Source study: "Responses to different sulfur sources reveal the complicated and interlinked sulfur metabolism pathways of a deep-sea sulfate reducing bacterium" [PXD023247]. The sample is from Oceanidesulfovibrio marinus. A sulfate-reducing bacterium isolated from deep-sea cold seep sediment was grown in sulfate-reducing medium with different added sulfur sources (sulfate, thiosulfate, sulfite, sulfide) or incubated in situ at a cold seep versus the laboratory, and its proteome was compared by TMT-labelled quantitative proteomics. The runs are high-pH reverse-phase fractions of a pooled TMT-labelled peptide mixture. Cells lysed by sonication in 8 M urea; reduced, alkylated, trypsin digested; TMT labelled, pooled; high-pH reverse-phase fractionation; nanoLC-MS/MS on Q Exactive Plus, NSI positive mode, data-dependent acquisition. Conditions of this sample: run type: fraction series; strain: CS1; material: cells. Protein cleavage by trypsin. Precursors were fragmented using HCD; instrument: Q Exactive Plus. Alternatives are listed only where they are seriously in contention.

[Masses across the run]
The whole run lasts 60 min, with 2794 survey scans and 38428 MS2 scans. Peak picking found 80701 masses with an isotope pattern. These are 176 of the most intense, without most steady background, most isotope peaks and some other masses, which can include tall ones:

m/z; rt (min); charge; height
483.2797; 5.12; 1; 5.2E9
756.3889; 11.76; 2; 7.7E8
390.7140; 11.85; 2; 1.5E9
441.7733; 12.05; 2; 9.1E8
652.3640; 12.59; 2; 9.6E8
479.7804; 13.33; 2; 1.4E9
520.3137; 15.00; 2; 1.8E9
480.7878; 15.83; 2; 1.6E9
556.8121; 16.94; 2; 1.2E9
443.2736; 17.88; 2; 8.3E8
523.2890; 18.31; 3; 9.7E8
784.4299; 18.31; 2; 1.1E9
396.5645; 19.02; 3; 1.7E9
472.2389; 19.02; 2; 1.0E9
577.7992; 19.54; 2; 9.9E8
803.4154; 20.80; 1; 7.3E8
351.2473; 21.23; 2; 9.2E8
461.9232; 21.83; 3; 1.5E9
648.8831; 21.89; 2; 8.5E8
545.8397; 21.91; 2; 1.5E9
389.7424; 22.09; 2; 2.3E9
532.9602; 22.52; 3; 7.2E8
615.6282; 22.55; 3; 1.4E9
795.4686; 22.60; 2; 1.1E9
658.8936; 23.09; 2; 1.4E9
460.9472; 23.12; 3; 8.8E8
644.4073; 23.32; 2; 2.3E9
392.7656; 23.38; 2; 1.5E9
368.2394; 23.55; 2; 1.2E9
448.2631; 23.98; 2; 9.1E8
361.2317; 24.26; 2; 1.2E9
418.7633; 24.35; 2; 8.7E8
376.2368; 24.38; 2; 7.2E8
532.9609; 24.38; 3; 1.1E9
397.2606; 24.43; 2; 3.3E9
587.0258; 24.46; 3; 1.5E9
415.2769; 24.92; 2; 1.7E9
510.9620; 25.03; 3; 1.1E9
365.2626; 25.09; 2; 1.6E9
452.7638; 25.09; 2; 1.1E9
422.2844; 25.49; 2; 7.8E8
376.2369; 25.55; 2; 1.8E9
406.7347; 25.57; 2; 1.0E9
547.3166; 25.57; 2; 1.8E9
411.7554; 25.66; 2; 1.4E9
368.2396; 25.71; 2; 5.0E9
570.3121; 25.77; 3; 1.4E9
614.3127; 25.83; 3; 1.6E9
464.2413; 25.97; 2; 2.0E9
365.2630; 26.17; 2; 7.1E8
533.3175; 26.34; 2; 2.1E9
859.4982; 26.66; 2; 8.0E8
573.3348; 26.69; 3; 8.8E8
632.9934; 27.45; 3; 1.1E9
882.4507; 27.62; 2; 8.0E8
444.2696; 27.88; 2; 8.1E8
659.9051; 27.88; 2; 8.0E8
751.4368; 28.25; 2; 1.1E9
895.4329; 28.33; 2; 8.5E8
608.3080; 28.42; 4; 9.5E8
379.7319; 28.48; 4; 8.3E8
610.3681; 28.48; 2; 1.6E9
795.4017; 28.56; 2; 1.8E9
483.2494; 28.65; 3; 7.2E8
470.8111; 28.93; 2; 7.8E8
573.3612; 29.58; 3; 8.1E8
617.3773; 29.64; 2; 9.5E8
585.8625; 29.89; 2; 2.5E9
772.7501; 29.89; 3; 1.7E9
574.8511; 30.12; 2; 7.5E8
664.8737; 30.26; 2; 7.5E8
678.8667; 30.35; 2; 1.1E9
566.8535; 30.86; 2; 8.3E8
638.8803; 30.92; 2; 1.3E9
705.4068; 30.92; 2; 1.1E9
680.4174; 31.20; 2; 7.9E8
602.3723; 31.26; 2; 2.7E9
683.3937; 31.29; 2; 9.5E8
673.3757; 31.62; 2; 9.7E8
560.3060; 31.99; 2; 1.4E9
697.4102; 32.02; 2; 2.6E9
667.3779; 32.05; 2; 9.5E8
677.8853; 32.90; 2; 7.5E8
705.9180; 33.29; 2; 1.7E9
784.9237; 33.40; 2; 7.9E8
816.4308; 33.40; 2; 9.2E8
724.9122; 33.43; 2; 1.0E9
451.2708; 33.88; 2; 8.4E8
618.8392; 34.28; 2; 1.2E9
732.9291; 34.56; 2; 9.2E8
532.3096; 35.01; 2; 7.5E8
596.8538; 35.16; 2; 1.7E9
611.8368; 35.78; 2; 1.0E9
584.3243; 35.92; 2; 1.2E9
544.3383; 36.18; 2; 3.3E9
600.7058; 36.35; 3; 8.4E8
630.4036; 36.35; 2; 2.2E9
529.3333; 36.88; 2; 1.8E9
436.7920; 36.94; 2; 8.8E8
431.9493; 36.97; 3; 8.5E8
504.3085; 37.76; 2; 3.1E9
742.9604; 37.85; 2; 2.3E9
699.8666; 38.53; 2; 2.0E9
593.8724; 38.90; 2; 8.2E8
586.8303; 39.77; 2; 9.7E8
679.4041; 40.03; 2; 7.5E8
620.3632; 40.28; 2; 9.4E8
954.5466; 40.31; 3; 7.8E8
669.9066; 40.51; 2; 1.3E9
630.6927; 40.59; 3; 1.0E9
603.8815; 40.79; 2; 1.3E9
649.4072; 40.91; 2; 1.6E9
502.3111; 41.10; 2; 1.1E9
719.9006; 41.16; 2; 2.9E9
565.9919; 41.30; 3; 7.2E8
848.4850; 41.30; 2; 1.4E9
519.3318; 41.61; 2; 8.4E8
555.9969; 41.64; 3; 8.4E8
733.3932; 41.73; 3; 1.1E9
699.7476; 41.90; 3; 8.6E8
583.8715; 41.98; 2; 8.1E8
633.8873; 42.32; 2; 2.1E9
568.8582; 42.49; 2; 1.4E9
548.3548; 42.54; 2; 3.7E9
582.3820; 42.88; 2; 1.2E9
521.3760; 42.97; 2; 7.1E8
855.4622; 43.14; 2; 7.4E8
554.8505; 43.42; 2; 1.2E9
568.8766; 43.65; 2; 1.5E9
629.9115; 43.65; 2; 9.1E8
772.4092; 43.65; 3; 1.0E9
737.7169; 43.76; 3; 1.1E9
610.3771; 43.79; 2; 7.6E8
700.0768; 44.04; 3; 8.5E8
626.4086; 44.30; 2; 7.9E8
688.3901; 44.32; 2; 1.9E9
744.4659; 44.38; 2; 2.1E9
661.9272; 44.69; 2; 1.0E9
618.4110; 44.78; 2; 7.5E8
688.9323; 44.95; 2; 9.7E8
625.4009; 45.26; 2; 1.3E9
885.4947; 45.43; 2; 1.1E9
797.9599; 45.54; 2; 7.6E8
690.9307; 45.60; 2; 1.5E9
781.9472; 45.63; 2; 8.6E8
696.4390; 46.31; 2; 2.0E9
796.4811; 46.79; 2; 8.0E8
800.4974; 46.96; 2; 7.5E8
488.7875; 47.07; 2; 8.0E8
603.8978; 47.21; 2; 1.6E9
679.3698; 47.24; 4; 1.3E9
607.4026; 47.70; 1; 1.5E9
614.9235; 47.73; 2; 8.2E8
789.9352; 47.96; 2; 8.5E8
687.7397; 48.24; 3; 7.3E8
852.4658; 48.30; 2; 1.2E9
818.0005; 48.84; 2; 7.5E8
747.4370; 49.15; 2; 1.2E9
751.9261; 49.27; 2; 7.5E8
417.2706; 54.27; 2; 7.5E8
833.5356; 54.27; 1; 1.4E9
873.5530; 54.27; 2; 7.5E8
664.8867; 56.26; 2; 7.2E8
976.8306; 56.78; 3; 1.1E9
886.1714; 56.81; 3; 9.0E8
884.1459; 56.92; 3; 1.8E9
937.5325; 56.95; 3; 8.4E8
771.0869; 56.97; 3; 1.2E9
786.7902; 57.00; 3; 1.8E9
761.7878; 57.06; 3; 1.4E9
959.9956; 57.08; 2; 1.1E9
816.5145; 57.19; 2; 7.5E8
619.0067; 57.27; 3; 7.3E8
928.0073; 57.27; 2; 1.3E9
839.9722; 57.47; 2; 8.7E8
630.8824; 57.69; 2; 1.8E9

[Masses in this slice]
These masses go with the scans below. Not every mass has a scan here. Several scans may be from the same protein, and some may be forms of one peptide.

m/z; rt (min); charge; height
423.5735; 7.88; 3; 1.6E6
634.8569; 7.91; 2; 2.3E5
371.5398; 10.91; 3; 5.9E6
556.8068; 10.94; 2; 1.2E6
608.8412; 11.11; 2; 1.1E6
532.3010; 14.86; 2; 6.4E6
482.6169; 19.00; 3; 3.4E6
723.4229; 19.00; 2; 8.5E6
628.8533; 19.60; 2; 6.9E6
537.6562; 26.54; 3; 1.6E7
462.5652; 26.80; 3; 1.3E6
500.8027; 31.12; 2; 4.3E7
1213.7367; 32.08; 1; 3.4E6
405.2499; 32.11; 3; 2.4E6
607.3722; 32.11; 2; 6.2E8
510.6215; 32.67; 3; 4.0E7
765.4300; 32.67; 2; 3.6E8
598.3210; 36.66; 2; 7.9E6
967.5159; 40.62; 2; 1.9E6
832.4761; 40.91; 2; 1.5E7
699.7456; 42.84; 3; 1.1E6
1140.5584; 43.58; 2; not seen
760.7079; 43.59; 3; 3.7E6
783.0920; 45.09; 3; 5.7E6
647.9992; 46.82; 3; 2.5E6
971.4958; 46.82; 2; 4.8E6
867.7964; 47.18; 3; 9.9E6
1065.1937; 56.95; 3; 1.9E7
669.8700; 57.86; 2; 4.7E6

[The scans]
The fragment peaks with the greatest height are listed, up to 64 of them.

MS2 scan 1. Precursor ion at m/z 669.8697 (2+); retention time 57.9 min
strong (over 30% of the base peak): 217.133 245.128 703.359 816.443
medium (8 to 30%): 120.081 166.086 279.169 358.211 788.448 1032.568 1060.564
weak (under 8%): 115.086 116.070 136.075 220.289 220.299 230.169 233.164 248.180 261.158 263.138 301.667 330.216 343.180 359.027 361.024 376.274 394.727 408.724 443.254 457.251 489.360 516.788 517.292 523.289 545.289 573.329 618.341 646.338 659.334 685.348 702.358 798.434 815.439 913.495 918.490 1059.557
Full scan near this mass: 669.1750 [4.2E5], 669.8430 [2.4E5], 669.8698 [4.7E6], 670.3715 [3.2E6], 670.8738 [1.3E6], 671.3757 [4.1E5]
Matched peaks:
120.081,imm. F
166.086,y1
217.133,internal PF-CO
230.169,cleaved tag
245.128,internal PF
261.158,y2-H2O
279.169,y2
358.211,internal LPF
517.292,a2
523.289,y4
545.289,b2
618.341,a3
646.338,b3
685.348,b4-H2O
703.359,b4
788.448,a5
798.434,b5-H2O
816.443,b5
913.495,b6
1032.568,a7
1060.564,b7
Peptide matches:
- [TMT6plex]-EWTGLPFIF: 99%
Source protein: Chorismate dehydratase (mqnA, A0ABX6NH79)

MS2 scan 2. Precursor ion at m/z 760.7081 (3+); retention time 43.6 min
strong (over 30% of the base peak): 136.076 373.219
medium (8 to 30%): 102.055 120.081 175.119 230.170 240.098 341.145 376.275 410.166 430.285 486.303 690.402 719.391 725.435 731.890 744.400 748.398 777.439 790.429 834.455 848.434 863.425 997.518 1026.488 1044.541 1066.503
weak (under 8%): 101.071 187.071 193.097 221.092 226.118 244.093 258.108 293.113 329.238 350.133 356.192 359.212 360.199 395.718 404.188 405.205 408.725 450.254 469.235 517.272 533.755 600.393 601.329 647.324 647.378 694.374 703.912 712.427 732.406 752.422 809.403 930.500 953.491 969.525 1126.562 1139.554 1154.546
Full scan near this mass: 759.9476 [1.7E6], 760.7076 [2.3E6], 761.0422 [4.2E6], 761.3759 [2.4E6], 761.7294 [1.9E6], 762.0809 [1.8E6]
Matched peaks:
101.071,imm. Q
102.055,imm. E
120.081,imm. F
136.076,imm. Y
175.119,y1
193.097,internal GY-CO
221.092,internal GY
230.170,cleaved tag
240.098,internal EQ-H2O
258.108,internal EQ
293.113,internal YE
329.238,b1
350.133,internal GYE
356.192,y3-NH3
373.219,y3
430.285,b2
486.303,y4
601.329,y5
690.402,b4
748.398,y6
777.439,b5
834.455,b6
863.425,y7
969.525,a7
997.518,b7
1026.488,y8
1126.562,b8
1154.546,y9
Peptide matches:
- [TMT6plex]-VTPYSGYEQYDFDIPTR: 99%
Source protein: Multifunctional fusion protein (nuoB, A0ABX6NNN2)

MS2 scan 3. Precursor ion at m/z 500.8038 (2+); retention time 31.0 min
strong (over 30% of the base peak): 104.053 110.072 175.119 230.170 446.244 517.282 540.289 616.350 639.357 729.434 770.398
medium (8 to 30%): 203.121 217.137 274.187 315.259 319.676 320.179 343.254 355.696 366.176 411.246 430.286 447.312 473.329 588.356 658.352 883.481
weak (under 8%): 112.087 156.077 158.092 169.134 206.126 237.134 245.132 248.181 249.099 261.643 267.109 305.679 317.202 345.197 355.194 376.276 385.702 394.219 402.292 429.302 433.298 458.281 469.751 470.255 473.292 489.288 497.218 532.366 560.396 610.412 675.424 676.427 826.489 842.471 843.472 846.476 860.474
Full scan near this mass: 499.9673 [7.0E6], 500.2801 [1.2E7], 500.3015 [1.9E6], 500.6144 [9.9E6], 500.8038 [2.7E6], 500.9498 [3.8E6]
Matched peaks:
112.087,imm. R-NH3
158.092,y1-NH3
175.119,y1
230.170,cleaved tag
315.259,a1
343.254,b1
610.412,b4
658.352,y6
826.489,b6
Peptide matches:
- [TMT6plex]-LPGLTDR: 65%
Source protein: Uncharacterized protein (DQK91_01180, A0A6P1ZPU5), if the peptide is right
Looks chimeric with: [TMT6plex]-TDAVIMVEHVR (3+, m/z 500.28): y2 274.187, y3 411.246, b2 446.244, b3 517.282, y4 540.289, b4 616.350, y5 639.357, b5 729.434, y6 770.398, b6 860.474, y7 883.481

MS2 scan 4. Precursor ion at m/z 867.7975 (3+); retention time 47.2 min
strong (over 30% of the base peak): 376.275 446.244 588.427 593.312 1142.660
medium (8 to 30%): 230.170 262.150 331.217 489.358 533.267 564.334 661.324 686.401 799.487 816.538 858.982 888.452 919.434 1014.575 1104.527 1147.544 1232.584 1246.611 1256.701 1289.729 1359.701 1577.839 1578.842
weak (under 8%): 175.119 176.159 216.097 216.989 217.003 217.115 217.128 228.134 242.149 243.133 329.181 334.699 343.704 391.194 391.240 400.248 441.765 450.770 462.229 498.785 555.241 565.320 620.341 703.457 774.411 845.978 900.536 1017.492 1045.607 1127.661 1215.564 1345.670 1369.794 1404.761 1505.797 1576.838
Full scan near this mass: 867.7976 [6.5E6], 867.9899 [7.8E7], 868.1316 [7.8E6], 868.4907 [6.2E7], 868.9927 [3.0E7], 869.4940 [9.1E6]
Matched peaks:
175.119,y1
230.170,cleaved tag
262.150,y2
329.181,internal NTI
391.194,y3
462.229,y4
533.267,y5
661.324,y6
686.401,b4
774.411,y7
799.487,b5
888.452,y8
900.536,b6
1014.575,b7
1017.492,y9
1104.527,y10
1127.661,b8
1215.564,y11-NH3
1232.584,y11
1256.701,b9
1345.670,y12
1369.794,b10
Peptide matches:
- [TMT6plex]-LQNTITNLEIQSENLQAAESR: 99%
Source protein: Flagellin (DQK91_13345, A0A6P1ZGJ6)

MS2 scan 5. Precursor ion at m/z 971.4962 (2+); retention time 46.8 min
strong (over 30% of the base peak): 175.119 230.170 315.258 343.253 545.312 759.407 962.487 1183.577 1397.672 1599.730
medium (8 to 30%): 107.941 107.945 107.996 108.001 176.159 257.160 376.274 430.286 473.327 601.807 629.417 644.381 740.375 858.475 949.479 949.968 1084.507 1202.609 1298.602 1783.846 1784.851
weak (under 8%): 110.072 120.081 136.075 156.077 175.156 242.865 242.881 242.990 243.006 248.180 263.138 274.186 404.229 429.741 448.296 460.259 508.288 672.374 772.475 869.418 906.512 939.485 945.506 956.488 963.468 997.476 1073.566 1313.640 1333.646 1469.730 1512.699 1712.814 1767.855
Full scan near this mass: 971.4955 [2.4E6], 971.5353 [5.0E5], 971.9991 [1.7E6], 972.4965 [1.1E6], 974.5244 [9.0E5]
Matched peaks:
120.081,imm. F
175.119,y1
230.170,cleaved tag
257.160,y2-NH3
274.186,y2
315.258,a1
343.253,b1
404.229,y3-NH3
430.286,b2
508.288,y4
545.312,b3
644.381,b4
740.375,y6
759.407,b5
858.475,b6
869.418,y7
945.506,b7
962.487,precursor-H2O(2+)
997.476,y8
1073.566,b8
1084.507,y9
1183.577,y10
1202.609,b9
1298.602,y11
1333.646,b10
1397.672,y12
1512.699,y13
1599.730,y14
1767.855,b14
Peptide matches:
- [TMT6plex]-ISDVDVSQEMTSFVR: 99%
Source protein: Flagellin (DQK91_13345, A0A6P1ZGJ6)

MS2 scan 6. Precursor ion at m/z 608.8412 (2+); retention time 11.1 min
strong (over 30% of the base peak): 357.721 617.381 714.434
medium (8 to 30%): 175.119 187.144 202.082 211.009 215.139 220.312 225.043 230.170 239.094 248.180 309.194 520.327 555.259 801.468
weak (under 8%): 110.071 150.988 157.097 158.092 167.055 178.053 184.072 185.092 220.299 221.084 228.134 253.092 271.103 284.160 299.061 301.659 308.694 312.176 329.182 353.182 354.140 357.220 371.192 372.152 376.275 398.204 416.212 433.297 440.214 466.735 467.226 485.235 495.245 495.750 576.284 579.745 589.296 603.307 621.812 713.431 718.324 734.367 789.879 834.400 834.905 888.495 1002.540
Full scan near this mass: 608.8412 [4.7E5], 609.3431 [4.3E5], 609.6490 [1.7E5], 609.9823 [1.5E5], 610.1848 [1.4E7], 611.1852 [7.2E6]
Matched peaks:
157.097,internal SP-CO
184.072,internal NS-H2O
185.092,internal SP
187.144,a2
202.082,internal NS
215.139,b2
228.134,internal LN
230.170,cleaved tag
329.182,b3
357.721,y5(2+)
376.275,y1
398.204,b4-H2O
416.212,b4
433.297,y2
485.235,b5-H2O
520.327,y3
617.381,y4
714.434,y5
801.468,y6
888.495,y7
1002.540,y8
Peptide matches:
- TLNSSPPSGK[TMT6plex]: 99%
Source protein: Uncharacterized protein (DQK91_06725, A0A6P1ZM10)

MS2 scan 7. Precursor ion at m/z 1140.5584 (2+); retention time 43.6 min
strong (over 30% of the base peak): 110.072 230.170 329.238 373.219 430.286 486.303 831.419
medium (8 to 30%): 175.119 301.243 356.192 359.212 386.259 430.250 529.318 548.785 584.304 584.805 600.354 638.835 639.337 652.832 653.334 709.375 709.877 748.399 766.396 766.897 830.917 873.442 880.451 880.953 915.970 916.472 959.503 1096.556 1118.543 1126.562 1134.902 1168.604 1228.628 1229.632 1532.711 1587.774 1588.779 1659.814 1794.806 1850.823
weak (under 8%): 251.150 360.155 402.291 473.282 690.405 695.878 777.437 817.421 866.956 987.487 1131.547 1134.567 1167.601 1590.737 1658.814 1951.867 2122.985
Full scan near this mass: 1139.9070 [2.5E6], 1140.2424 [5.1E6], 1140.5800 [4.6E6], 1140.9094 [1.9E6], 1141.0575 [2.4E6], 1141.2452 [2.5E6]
The same neutral mass as scan 2, in a different charge state and at about the same time. The peaks in common include scan 2's b2, b4, b5, b8, y1, y3, y4 and y6.
Matched peaks:
175.119,y1
230.170,cleaved tag
301.243,a1
329.238,b1
356.192,y3-NH3
373.219,y3
402.291,a2
430.286,b2
486.303,y4
584.304,y5-NH3
690.405,b4
748.399,y6
777.437,b5
1126.562,b8
1131.547,precursor-H2O(2+)
1532.711,b11
1794.806,b13
1850.823,y15
1951.867,y16
Peptide matches:
- [TMT6plex]-VTPYSGYEQYDFDIPTR: 99%
Source protein: Multifunctional fusion protein (nuoB, A0ABX6NNN2)
Looks chimeric with: [TMT6plex]-EAVAPFDHAHLNEVAPFDLQNPSSENLAR (3+, m/z 1139.91): b2 430.250, y4 473.282, b3 529.318, b4 600.354, y8 873.442, b7 959.503, y9 987.487, b8 1096.556, b9 1167.601, y11 1228.628, y14 1587.774, y15 1658.814

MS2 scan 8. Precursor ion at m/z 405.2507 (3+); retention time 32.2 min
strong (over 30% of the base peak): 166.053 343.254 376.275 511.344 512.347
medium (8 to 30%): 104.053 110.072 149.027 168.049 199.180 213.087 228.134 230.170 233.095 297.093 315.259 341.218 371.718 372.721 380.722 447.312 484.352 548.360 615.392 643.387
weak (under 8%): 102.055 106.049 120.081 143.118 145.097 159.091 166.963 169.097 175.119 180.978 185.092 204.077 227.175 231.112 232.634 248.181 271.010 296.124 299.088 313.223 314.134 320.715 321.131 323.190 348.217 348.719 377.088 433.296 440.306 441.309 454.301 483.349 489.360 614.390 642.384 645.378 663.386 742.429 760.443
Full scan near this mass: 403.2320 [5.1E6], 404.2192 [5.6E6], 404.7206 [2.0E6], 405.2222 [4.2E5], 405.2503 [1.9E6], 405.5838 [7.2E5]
Matched peaks:
228.134,b3
230.170,cleaved tag
313.223,a4
323.190,y4-H2O(2+)
341.218,b4
371.718,y5-H2O(2+)
376.275,y1
380.722,y5(2+)
447.312,y2
454.301,b5
548.360,y3
645.378,y4-H2O
663.386,y4
742.429,y5-H2O
760.443,y5
Peptide matches:
- GGIIIPDTAK[TMT6plex]: 99%
Source protein: Co-chaperonin GroES (groES, A0A6P1ZKX3)

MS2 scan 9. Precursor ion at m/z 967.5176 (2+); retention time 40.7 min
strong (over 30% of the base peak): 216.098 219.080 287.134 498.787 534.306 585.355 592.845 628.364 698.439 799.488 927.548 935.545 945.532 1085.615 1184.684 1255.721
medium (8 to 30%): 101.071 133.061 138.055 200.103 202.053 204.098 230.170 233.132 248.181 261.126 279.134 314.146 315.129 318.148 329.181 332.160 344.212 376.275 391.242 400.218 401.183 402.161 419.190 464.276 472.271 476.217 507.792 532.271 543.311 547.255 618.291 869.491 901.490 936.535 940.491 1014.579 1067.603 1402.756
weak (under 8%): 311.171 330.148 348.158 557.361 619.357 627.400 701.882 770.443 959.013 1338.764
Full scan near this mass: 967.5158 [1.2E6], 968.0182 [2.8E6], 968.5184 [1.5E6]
Matched peaks:
101.071,imm. Q
133.061,y1
204.098,y2
230.170,cleaved tag
287.134,internal QSA
311.171,internal LSQ-H2O
314.146,y3-H2O
315.129,y3-NH3
318.148,internal VAM[Oxidation]
329.181,internal LSQ
330.148,internal M[Oxidation]LS-H2O
332.160,y3
344.212,b1
348.158,internal M[Oxidation]LS
400.218,internal LSQA
402.161,y4-NH3
419.190,y4
472.271,b2
476.217,internal M[Oxidation]LSQ
532.271,y5
557.361,a3
585.355,b3
698.439,b4
799.488,b5
927.548,b6
1014.579,b7
1067.603,b8-H2O
1085.615,b8
1184.684,b9
1255.721,b10
1338.764,b11-CH4SO
1402.756,b11
Peptide matches:
- [TMT6plex]-NQILTQSAVAM[Oxidation]LSQAN: 99%
Source protein: Flagellin (DQK91_13345, A0A6P1ZGJ6)

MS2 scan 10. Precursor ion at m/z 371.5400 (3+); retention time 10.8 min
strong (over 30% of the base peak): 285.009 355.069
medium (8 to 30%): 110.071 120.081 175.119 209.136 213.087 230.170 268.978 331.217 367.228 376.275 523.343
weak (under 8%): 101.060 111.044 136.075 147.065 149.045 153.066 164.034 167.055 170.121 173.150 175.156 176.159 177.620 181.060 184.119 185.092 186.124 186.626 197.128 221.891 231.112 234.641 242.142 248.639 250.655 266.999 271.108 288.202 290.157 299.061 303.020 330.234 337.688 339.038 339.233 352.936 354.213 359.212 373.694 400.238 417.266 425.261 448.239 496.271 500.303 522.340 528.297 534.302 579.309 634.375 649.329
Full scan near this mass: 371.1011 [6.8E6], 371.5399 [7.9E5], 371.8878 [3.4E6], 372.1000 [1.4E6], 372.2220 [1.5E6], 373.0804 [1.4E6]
Matched peaks:
110.071,imm. H
136.075,imm. Y
175.119,y1
184.119,b1(2+)
186.124,y3(2+)
230.170,cleaved tag
290.157,b3(2+)
339.233,a1
354.213,y3-NH3
367.228,b1
373.694,y6(2+)
534.302,y4
579.309,b3
649.329,y5
Peptide matches:
- [TMT6plex]-HPDYPVR: 98%
Source protein: Chorismate dehydratase (mqnA, A0ABX6NH79)

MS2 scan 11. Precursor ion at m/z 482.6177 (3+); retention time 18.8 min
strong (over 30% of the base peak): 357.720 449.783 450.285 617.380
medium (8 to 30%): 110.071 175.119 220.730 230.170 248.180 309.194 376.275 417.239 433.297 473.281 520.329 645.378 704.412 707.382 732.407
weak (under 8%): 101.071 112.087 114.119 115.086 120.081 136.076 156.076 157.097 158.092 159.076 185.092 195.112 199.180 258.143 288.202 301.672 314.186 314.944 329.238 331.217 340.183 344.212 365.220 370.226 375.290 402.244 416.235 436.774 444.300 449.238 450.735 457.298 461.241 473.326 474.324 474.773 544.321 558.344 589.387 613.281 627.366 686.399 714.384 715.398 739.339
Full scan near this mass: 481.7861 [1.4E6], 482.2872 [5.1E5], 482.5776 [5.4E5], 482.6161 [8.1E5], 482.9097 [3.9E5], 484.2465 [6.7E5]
Compared with scan 6, the neutral mass is about 229.16 Da heavier. Recurring here: that scan's y1, y2, y3, y4 and y5(2+). Moved by the same mass: scan 6's b2 to 444.300, b3 to 558.344, b4 to 645.378.
Matched peaks:
230.170,cleaved tag
309.194,y4(2+)
331.217,b1
357.720,y5(2+)
376.275,y1
433.297,y2
444.300,b2
520.329,y3
558.344,b3
617.380,y4
627.366,b4-H2O
645.378,b4
704.412,a5
732.407,b5
Peptide matches:
- [TMT6plex]-TLNSSPPSGK[TMT6plex]: 99%
Source protein: Uncharacterized protein (DQK91_06725, A0A6P1ZM10)

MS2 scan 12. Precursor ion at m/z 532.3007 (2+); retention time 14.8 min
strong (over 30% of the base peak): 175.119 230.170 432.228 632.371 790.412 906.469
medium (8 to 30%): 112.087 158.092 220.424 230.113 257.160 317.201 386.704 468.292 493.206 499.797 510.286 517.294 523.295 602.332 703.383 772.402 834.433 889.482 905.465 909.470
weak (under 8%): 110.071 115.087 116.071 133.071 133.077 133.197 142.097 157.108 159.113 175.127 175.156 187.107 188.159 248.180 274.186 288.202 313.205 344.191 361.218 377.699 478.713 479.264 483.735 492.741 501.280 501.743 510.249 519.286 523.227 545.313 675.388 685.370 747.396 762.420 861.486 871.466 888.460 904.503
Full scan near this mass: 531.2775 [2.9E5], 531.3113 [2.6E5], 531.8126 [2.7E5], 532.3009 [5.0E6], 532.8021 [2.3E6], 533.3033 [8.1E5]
Matched peaks:
112.087,imm. R-NH3
157.108,y1-H2O
158.092,y1-NH3
159.113,internal SV-CO
175.119,y1
187.107,internal SV
230.170,cleaved tag
257.160,y2-NH3
274.186,y2
317.201,b1
344.191,y3-NH3
361.218,y3
432.228,b2
501.280,y5-H2O
519.286,y5
523.295,precursor-H2O(2+)
545.313,b3
602.332,b4
632.371,y6
675.388,a5
685.370,b5-H2O
703.383,b5
747.396,y7
762.420,a6
772.402,b6-H2O
790.412,b6
861.486,a7
871.466,b7-H2O
889.482,b7
Peptide matches:
- [TMT6plex]-SDLGTSVR: 99%
Source protein: Flagellin (DQK91_13345, A0A6P1ZGJ6)

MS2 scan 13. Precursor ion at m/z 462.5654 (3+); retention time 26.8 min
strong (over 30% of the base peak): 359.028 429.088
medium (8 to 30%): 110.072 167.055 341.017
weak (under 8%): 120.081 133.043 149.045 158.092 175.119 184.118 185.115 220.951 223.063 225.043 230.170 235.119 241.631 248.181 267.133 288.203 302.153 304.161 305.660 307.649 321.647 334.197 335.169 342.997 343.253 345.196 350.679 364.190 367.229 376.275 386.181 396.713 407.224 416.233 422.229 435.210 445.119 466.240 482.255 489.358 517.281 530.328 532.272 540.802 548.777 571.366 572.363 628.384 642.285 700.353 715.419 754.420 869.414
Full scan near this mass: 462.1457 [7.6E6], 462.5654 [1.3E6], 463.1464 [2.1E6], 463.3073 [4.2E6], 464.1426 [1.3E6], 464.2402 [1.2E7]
Matched peaks: -
Peptide matches: no peptide assigned

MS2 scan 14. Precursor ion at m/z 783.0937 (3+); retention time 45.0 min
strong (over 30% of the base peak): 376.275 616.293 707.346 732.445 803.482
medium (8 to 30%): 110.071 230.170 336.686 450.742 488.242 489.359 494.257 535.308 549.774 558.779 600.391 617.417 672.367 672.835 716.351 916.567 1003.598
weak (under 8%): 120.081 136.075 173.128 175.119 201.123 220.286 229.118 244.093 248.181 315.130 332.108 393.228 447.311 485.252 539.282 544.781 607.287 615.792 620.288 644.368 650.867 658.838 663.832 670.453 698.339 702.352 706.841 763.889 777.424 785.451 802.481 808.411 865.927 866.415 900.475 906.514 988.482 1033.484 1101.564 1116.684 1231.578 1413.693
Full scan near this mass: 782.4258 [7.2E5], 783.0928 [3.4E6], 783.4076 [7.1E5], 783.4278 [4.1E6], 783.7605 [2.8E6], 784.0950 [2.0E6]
Matched peaks:
110.071,imm. H
120.081,imm. F
173.128,internal LS-CO
201.123,internal LS
229.118,internal LD
230.170,cleaved tag
244.093,internal DQ
315.130,internal ADQ
332.108,internal DSE
336.686,b4(2+)
376.275,y1
393.228,b5(2+)
450.742,b6(2+)
485.252,b7-H2O(2+)
489.359,y2
494.257,b7(2+)
535.308,b3
549.774,b8-H2O(2+)
558.779,b8(2+)
600.391,y3-NH3
607.287,b9-H2O(2+)
616.293,b9(2+)
617.417,y3
644.368,a4
663.832,b10-H2O(2+)
672.367,b4
672.835,b10(2+)
707.346,b11-H2O(2+)
716.351,b11(2+)
732.445,y4
763.889,b12-H2O(2+)
785.451,b5
803.482,y5
808.411,b13(2+)
865.927,b14(2+)
900.475,b6
916.567,y6
1003.598,y7
1116.684,y8
1231.578,b9
1413.693,b11-H2O
Peptide matches:
- [TMT6plex]-GTFHLDSEDLSIADQIK[TMT6plex]: 99%
Source protein: Uncharacterized protein (DQK91_06725, A0A6P1ZM10)

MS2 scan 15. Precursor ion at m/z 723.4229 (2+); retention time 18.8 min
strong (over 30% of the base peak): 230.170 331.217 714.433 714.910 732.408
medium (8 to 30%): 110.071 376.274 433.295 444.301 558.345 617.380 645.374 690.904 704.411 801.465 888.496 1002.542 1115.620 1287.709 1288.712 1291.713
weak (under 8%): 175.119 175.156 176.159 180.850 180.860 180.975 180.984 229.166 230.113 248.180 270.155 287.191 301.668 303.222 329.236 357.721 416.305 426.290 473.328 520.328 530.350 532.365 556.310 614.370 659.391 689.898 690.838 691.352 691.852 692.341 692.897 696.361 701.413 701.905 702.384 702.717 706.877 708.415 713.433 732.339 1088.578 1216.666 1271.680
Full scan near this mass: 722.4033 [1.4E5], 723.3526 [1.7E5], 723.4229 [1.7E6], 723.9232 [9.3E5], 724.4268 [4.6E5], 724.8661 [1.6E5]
The same neutral mass as scan 11, at another charge and at about the same time. The peaks in common include that scan's b3, b4, b5, y1, y2, y3, y4 and y5(2+).
Matched peaks:
230.170,cleaved tag
303.222,a1
331.217,b1
357.721,y5(2+)
376.274,y1
416.305,a2
426.290,b2-H2O
433.295,y2
444.301,b2
520.328,y3
530.350,a3
558.345,b3
617.380,y4
645.374,b4
704.411,a5
714.433,y5
714.910,precursor-NH3(2+)
732.408,b5
801.465,y6
888.496,y7
1002.542,y8
1115.620,y9
Peptide matches:
- [TMT6plex]-TLNSSPPSGK[TMT6plex]: 99%
Source protein: Uncharacterized protein (DQK91_06725, A0A6P1ZM10)

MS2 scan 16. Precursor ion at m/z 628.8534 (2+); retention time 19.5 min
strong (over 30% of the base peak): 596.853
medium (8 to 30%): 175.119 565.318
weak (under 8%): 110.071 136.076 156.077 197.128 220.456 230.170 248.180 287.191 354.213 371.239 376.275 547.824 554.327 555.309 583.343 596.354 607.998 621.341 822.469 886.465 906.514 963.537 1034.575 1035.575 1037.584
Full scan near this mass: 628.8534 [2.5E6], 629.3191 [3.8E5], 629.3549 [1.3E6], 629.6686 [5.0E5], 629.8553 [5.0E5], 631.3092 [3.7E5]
Matched peaks:
175.119,y1
230.170,cleaved tag
287.191,b1
354.213,y3-NH3
371.239,y3
596.853,precursor-CH4SO(2+)
822.469,b7-CH4SO
886.465,b7
906.514,y9-CH4SO
Peptide matches:
- [TMT6plex]-GPGM[Oxidation]QGIPVR: 90%
Source protein: Multifunctional fusion protein (nuoB, A0ABX6NNN2)

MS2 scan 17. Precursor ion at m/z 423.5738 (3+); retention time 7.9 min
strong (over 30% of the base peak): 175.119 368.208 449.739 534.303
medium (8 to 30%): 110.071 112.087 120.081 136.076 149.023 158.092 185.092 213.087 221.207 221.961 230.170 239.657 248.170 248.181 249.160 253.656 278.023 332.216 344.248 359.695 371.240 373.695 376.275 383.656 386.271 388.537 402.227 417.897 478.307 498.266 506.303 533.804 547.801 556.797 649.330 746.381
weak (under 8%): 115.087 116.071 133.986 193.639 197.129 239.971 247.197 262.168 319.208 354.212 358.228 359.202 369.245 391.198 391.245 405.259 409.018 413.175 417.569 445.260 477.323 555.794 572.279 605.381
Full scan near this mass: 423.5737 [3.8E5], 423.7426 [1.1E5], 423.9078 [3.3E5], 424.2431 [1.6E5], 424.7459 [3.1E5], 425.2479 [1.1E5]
Against scan 10, this peptide measures about 156.10 Da heavier. The peaks in common include scan 10's y1, y4, y5 and y6(2+). Moved by the same mass, divided by the ion's charge: scan 10's b1(2+) to 262.168 (b2(2+) here), b3(2+) to 368.208 (b4(2+) here).
Matched peaks:
110.071,imm. H
112.087,imm. R-NH3
136.076,imm. Y
158.092,y1-NH3
175.119,y1
185.092,internal PD-CO
193.639,b1(2+)
197.129,internal PV
213.087,internal PD
230.170,cleaved tag
253.656,b2-NH3(2+)
262.168,b2(2+)
354.212,y3-NH3
359.202,b4-H2O(2+)
359.695,b4-NH3(2+)
368.208,b4(2+)
371.240,y3
373.695,y6(2+)
386.271,b1
417.569,precursor-H2O(3+)
417.897,precursor-NH3(3+)
449.739,b5(2+)
498.266,b6(2+)
506.303,b2-NH3
534.303,y4
547.801,b7(2+)
649.330,y5
746.381,y6
Peptide matches:
- [TMT6plex]-RHPDYPVR: 99%
Source protein: Chorismate dehydratase (mqnA, A0ABX6NH79)

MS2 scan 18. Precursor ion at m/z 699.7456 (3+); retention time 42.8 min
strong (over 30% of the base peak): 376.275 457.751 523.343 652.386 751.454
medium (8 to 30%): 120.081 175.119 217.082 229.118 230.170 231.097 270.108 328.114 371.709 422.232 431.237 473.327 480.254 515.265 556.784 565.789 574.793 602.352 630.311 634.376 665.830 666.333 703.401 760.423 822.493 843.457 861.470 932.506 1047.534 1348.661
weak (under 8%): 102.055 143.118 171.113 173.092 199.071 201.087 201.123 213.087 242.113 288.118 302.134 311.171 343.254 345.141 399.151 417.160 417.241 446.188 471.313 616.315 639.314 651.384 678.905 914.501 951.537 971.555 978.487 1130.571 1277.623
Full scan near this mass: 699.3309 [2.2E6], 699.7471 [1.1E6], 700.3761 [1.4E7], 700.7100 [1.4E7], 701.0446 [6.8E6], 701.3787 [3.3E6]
Matched peaks: -
Peptide matches: unknown
Seems to contain ions of: [TMT6plex]-LAGMTGTADTEAVEFK[TMT6plex] (3+, m/z 700.38): y1 376.275, b3 471.313, y2 523.343, b4 602.352, y3 652.386, b5 703.401, y4 751.454, b6 760.423, y5 822.493, b7 861.470, b8 932.506, y6 951.537, b9 1047.534, b11 1277.623, b12 1348.661

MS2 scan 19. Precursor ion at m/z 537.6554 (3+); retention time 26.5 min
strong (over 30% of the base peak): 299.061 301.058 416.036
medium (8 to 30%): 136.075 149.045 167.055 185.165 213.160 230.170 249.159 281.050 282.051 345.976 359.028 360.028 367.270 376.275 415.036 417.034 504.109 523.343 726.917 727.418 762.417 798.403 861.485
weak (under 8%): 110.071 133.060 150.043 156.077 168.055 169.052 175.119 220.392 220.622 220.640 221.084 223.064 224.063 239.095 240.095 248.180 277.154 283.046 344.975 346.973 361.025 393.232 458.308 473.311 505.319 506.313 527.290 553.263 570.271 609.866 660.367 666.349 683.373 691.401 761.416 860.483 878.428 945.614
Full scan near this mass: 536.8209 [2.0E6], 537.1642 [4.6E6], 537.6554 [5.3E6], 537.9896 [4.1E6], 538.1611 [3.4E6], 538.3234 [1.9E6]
Matched peaks:
136.075,imm. Y
230.170,cleaved tag
367.270,y2(2+)
376.275,y1
393.232,b1
473.311,y4(2+)
553.263,b2
609.866,y6(2+)
666.349,b3
878.428,b5
945.614,y4
Peptide matches:
- [TMT6plex]-YC[Carbamidomethyl]IPDK[TMT6plex]K[TMT6plex]: 90%
Source protein: Multifunctional fusion protein (nuoB, A0ABX6NNN2)

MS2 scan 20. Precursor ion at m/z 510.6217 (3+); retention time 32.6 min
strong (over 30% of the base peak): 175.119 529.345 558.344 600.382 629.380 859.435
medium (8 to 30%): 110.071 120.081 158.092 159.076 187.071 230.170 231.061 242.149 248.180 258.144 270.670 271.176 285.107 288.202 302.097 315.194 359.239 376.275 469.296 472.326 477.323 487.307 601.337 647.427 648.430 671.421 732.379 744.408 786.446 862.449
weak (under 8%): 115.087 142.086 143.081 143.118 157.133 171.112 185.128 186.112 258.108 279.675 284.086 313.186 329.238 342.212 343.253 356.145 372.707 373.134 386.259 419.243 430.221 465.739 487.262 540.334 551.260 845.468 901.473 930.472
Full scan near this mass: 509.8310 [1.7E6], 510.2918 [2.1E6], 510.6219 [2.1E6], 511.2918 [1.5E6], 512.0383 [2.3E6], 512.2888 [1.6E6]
Matched peaks:
115.087,internal AA-CO
143.081,internal AA
143.118,internal GL-CO
157.133,internal LA-CO
158.092,y1-NH3
159.076,internal GT
171.112,internal GL
175.119,y1
185.128,internal LA
187.071,internal AD
230.170,cleaved tag
231.061,internal DD
242.149,internal AGL
258.108,internal AAD
271.176,y2-NH3
288.202,y2
302.097,internal ADD
313.186,internal AAGL
329.238,b1
342.212,y3-NH3
359.239,y3
373.134,internal AADD
386.259,b2
469.296,b3-H2O
472.326,y4
487.307,b3
529.345,y5
540.334,b4-H2O
558.344,b4
600.382,y6
629.380,b5
671.421,y7
744.408,b6
786.446,y8
859.435,b7
901.473,y9
930.472,b8
Peptide matches:
- [TMT6plex]-VGTAADDAAGLAIR: 99%
Source protein: Flagellin (DQK91_13345, A0A6P1ZGJ6)

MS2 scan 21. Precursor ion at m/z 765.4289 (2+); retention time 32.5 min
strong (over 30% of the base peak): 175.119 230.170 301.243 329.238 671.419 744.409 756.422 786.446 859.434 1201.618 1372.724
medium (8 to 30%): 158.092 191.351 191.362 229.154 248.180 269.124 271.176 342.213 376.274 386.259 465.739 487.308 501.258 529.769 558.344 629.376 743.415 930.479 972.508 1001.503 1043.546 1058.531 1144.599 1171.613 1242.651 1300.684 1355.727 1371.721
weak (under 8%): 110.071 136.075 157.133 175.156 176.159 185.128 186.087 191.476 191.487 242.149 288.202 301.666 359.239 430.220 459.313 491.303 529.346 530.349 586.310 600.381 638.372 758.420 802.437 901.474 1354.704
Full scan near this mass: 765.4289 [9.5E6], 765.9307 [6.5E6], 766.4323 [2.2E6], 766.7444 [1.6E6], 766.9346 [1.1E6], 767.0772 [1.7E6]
The same neutral mass as scan 20, in a different charge state and at about the same time. The peaks in common include scan 20's y1, y2, y3, y5, y6, y7, y8 and y9.
Matched peaks:
157.133,internal LA-CO
158.092,y1-NH3
175.119,y1
185.128,internal LA
230.170,cleaved tag
242.149,internal AGL
271.176,y2-NH3
288.202,y2
301.243,a1
329.238,b1
342.213,y3-NH3
359.239,y3
386.259,b2
459.313,a3
487.308,b3
529.346,y5
530.349,a4
558.344,b4
600.381,y6
629.376,b5
671.419,y7
744.409,b6
756.422,precursor-H2O(2+)
786.446,y8
859.434,b7
901.474,y9
930.479,b8
972.508,y10
1001.503,b9
1043.546,y11
1058.531,b10
1144.599,y12
1171.613,b11
1201.618,y13
1242.651,b12
1355.727,b13
Peptide matches:
- [TMT6plex]-VGTAADDAAGLAIR: 99%
Source protein: Flagellin (DQK91_13345, A0A6P1ZGJ6)

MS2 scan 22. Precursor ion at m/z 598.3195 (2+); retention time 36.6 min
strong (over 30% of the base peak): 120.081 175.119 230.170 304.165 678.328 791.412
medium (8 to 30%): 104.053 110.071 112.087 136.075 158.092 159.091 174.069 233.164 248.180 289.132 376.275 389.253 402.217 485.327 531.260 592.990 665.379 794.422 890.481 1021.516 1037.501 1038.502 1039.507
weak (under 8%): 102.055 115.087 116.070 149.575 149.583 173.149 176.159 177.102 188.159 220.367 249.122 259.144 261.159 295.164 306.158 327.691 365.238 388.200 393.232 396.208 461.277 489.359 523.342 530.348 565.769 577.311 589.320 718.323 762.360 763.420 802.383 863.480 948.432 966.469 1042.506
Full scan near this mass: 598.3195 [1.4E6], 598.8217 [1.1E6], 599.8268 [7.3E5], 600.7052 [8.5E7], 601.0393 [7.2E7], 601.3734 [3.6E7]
Matched peaks:
102.055,imm. E
104.053,imm. M
112.087,imm. R-NH3
120.081,imm. F
158.092,y1-NH3
175.119,y1
230.170,cleaved tag
233.164,internal FL-CO
261.159,internal FL
289.132,y2-NH3
306.158,y2
388.200,y3-NH3
402.217,b2
531.260,b3
589.320,precursor-H2O(2+)
665.379,y5
678.328,b4
763.420,a5
791.412,b5
794.422,y6
890.481,b6
1021.516,b7
Peptide matches:
- [TMT6plex]-GDEFLVMR: 99%
Source protein: Co-chaperonin GroES (groES, A0A6P1ZKX3)

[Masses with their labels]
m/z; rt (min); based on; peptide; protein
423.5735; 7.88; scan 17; [TMT6plex]-RHPDYPVR; mqnA
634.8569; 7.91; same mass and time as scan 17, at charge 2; [TMT6plex]-RHPDYPVR; mqnA
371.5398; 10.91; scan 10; [TMT6plex]-HPDYPVR; mqnA
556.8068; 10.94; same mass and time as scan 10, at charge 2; [TMT6plex]-HPDYPVR; mqnA
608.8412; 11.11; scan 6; TLNSSPPSGK[TMT6plex]; Uncharacterized protein (A0A6P1ZM10)
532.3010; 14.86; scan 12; [TMT6plex]-SDLGTSVR; Flagellin (A0A6P1ZGJ6)
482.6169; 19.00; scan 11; [TMT6plex]-TLNSSPPSGK[TMT6plex]; Uncharacterized protein (A0A6P1ZM10)
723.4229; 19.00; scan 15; [TMT6plex]-TLNSSPPSGK[TMT6plex]; Uncharacterized protein (A0A6P1ZM10)
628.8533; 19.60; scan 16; [TMT6plex]-GPGM[Oxidation]QGIPVR; nuoB
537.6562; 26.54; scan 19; [TMT6plex]-YC[Carbamidomethyl]IPDK[TMT6plex]K[TMT6plex]; nuoB
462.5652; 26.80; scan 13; unlabelled; -
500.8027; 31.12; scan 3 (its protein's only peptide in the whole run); [TMT6plex]-LPGLTDR (uncertain); Uncharacterized protein (A0A6P1ZPU5), if the peptide is right (rests on one peptide)
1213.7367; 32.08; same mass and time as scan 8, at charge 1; GGIIIPDTAK[TMT6plex]; groES
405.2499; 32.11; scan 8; GGIIIPDTAK[TMT6plex]; groES
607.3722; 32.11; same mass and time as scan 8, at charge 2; GGIIIPDTAK[TMT6plex]; groES
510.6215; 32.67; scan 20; [TMT6plex]-VGTAADDAAGLAIR; Flagellin (A0A6P1ZGJ6)
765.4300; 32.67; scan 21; [TMT6plex]-VGTAADDAAGLAIR; Flagellin (A0A6P1ZGJ6)
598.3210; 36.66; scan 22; [TMT6plex]-GDEFLVMR; groES
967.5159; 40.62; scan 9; [TMT6plex]-NQILTQSAVAM[Oxidation]LSQAN; Flagellin (A0A6P1ZGJ6)
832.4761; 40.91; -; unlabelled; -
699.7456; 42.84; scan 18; unlabelled; -
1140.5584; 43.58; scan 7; [TMT6plex]-VTPYSGYEQYDFDIPTR; nuoB
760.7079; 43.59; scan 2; [TMT6plex]-VTPYSGYEQYDFDIPTR; nuoB
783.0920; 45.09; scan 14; [TMT6plex]-GTFHLDSEDLSIADQIK[TMT6plex]; Uncharacterized protein (A0A6P1ZM10)
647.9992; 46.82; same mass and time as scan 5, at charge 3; [TMT6plex]-ISDVDVSQEMTSFVR; Flagellin (A0A6P1ZGJ6)
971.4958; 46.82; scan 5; [TMT6plex]-ISDVDVSQEMTSFVR; Flagellin (A0A6P1ZGJ6)
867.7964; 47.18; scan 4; [TMT6plex]-LQNTITNLEIQSENLQAAESR; Flagellin (A0A6P1ZGJ6)
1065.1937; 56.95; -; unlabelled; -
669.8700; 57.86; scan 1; [TMT6plex]-EWTGLPFIF; mqnA

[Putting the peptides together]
- Scans 1, 10 and 17: 3 peptides of Chorismate dehydratase (mqnA, A0ABX6NH79). These scans cover residues 170-177 and 186-194 of its 290 residues.
- Scans 2, 7, 16 and 19: 3 peptides of Multifunctional fusion protein (nuoB, A0ABX6NNN2). These scans cover residues 180-189, 633-649 and 691-697 of its 791 residues.
- Scans 4, 5, 9, 12, 20 and 21: 5 peptides of Flagellin (DQK91_13345, A0A6P1ZGJ6). These scans cover residues 23-30, 38-51 and 233-284 of its 296 residues.
- Scans 6, 11, 14 and 15: 2 peptides of Uncharacterized protein (DQK91_06725, A0A6P1ZM10). These scans cover residues 2-18 and 69-78 of its 78 residues.
- Scans 8 and 22: 2 peptides of Co-chaperonin GroES (groES, A0A6P1ZKX3). These scans cover residues 23-32 and 79-86 of its 95 residues.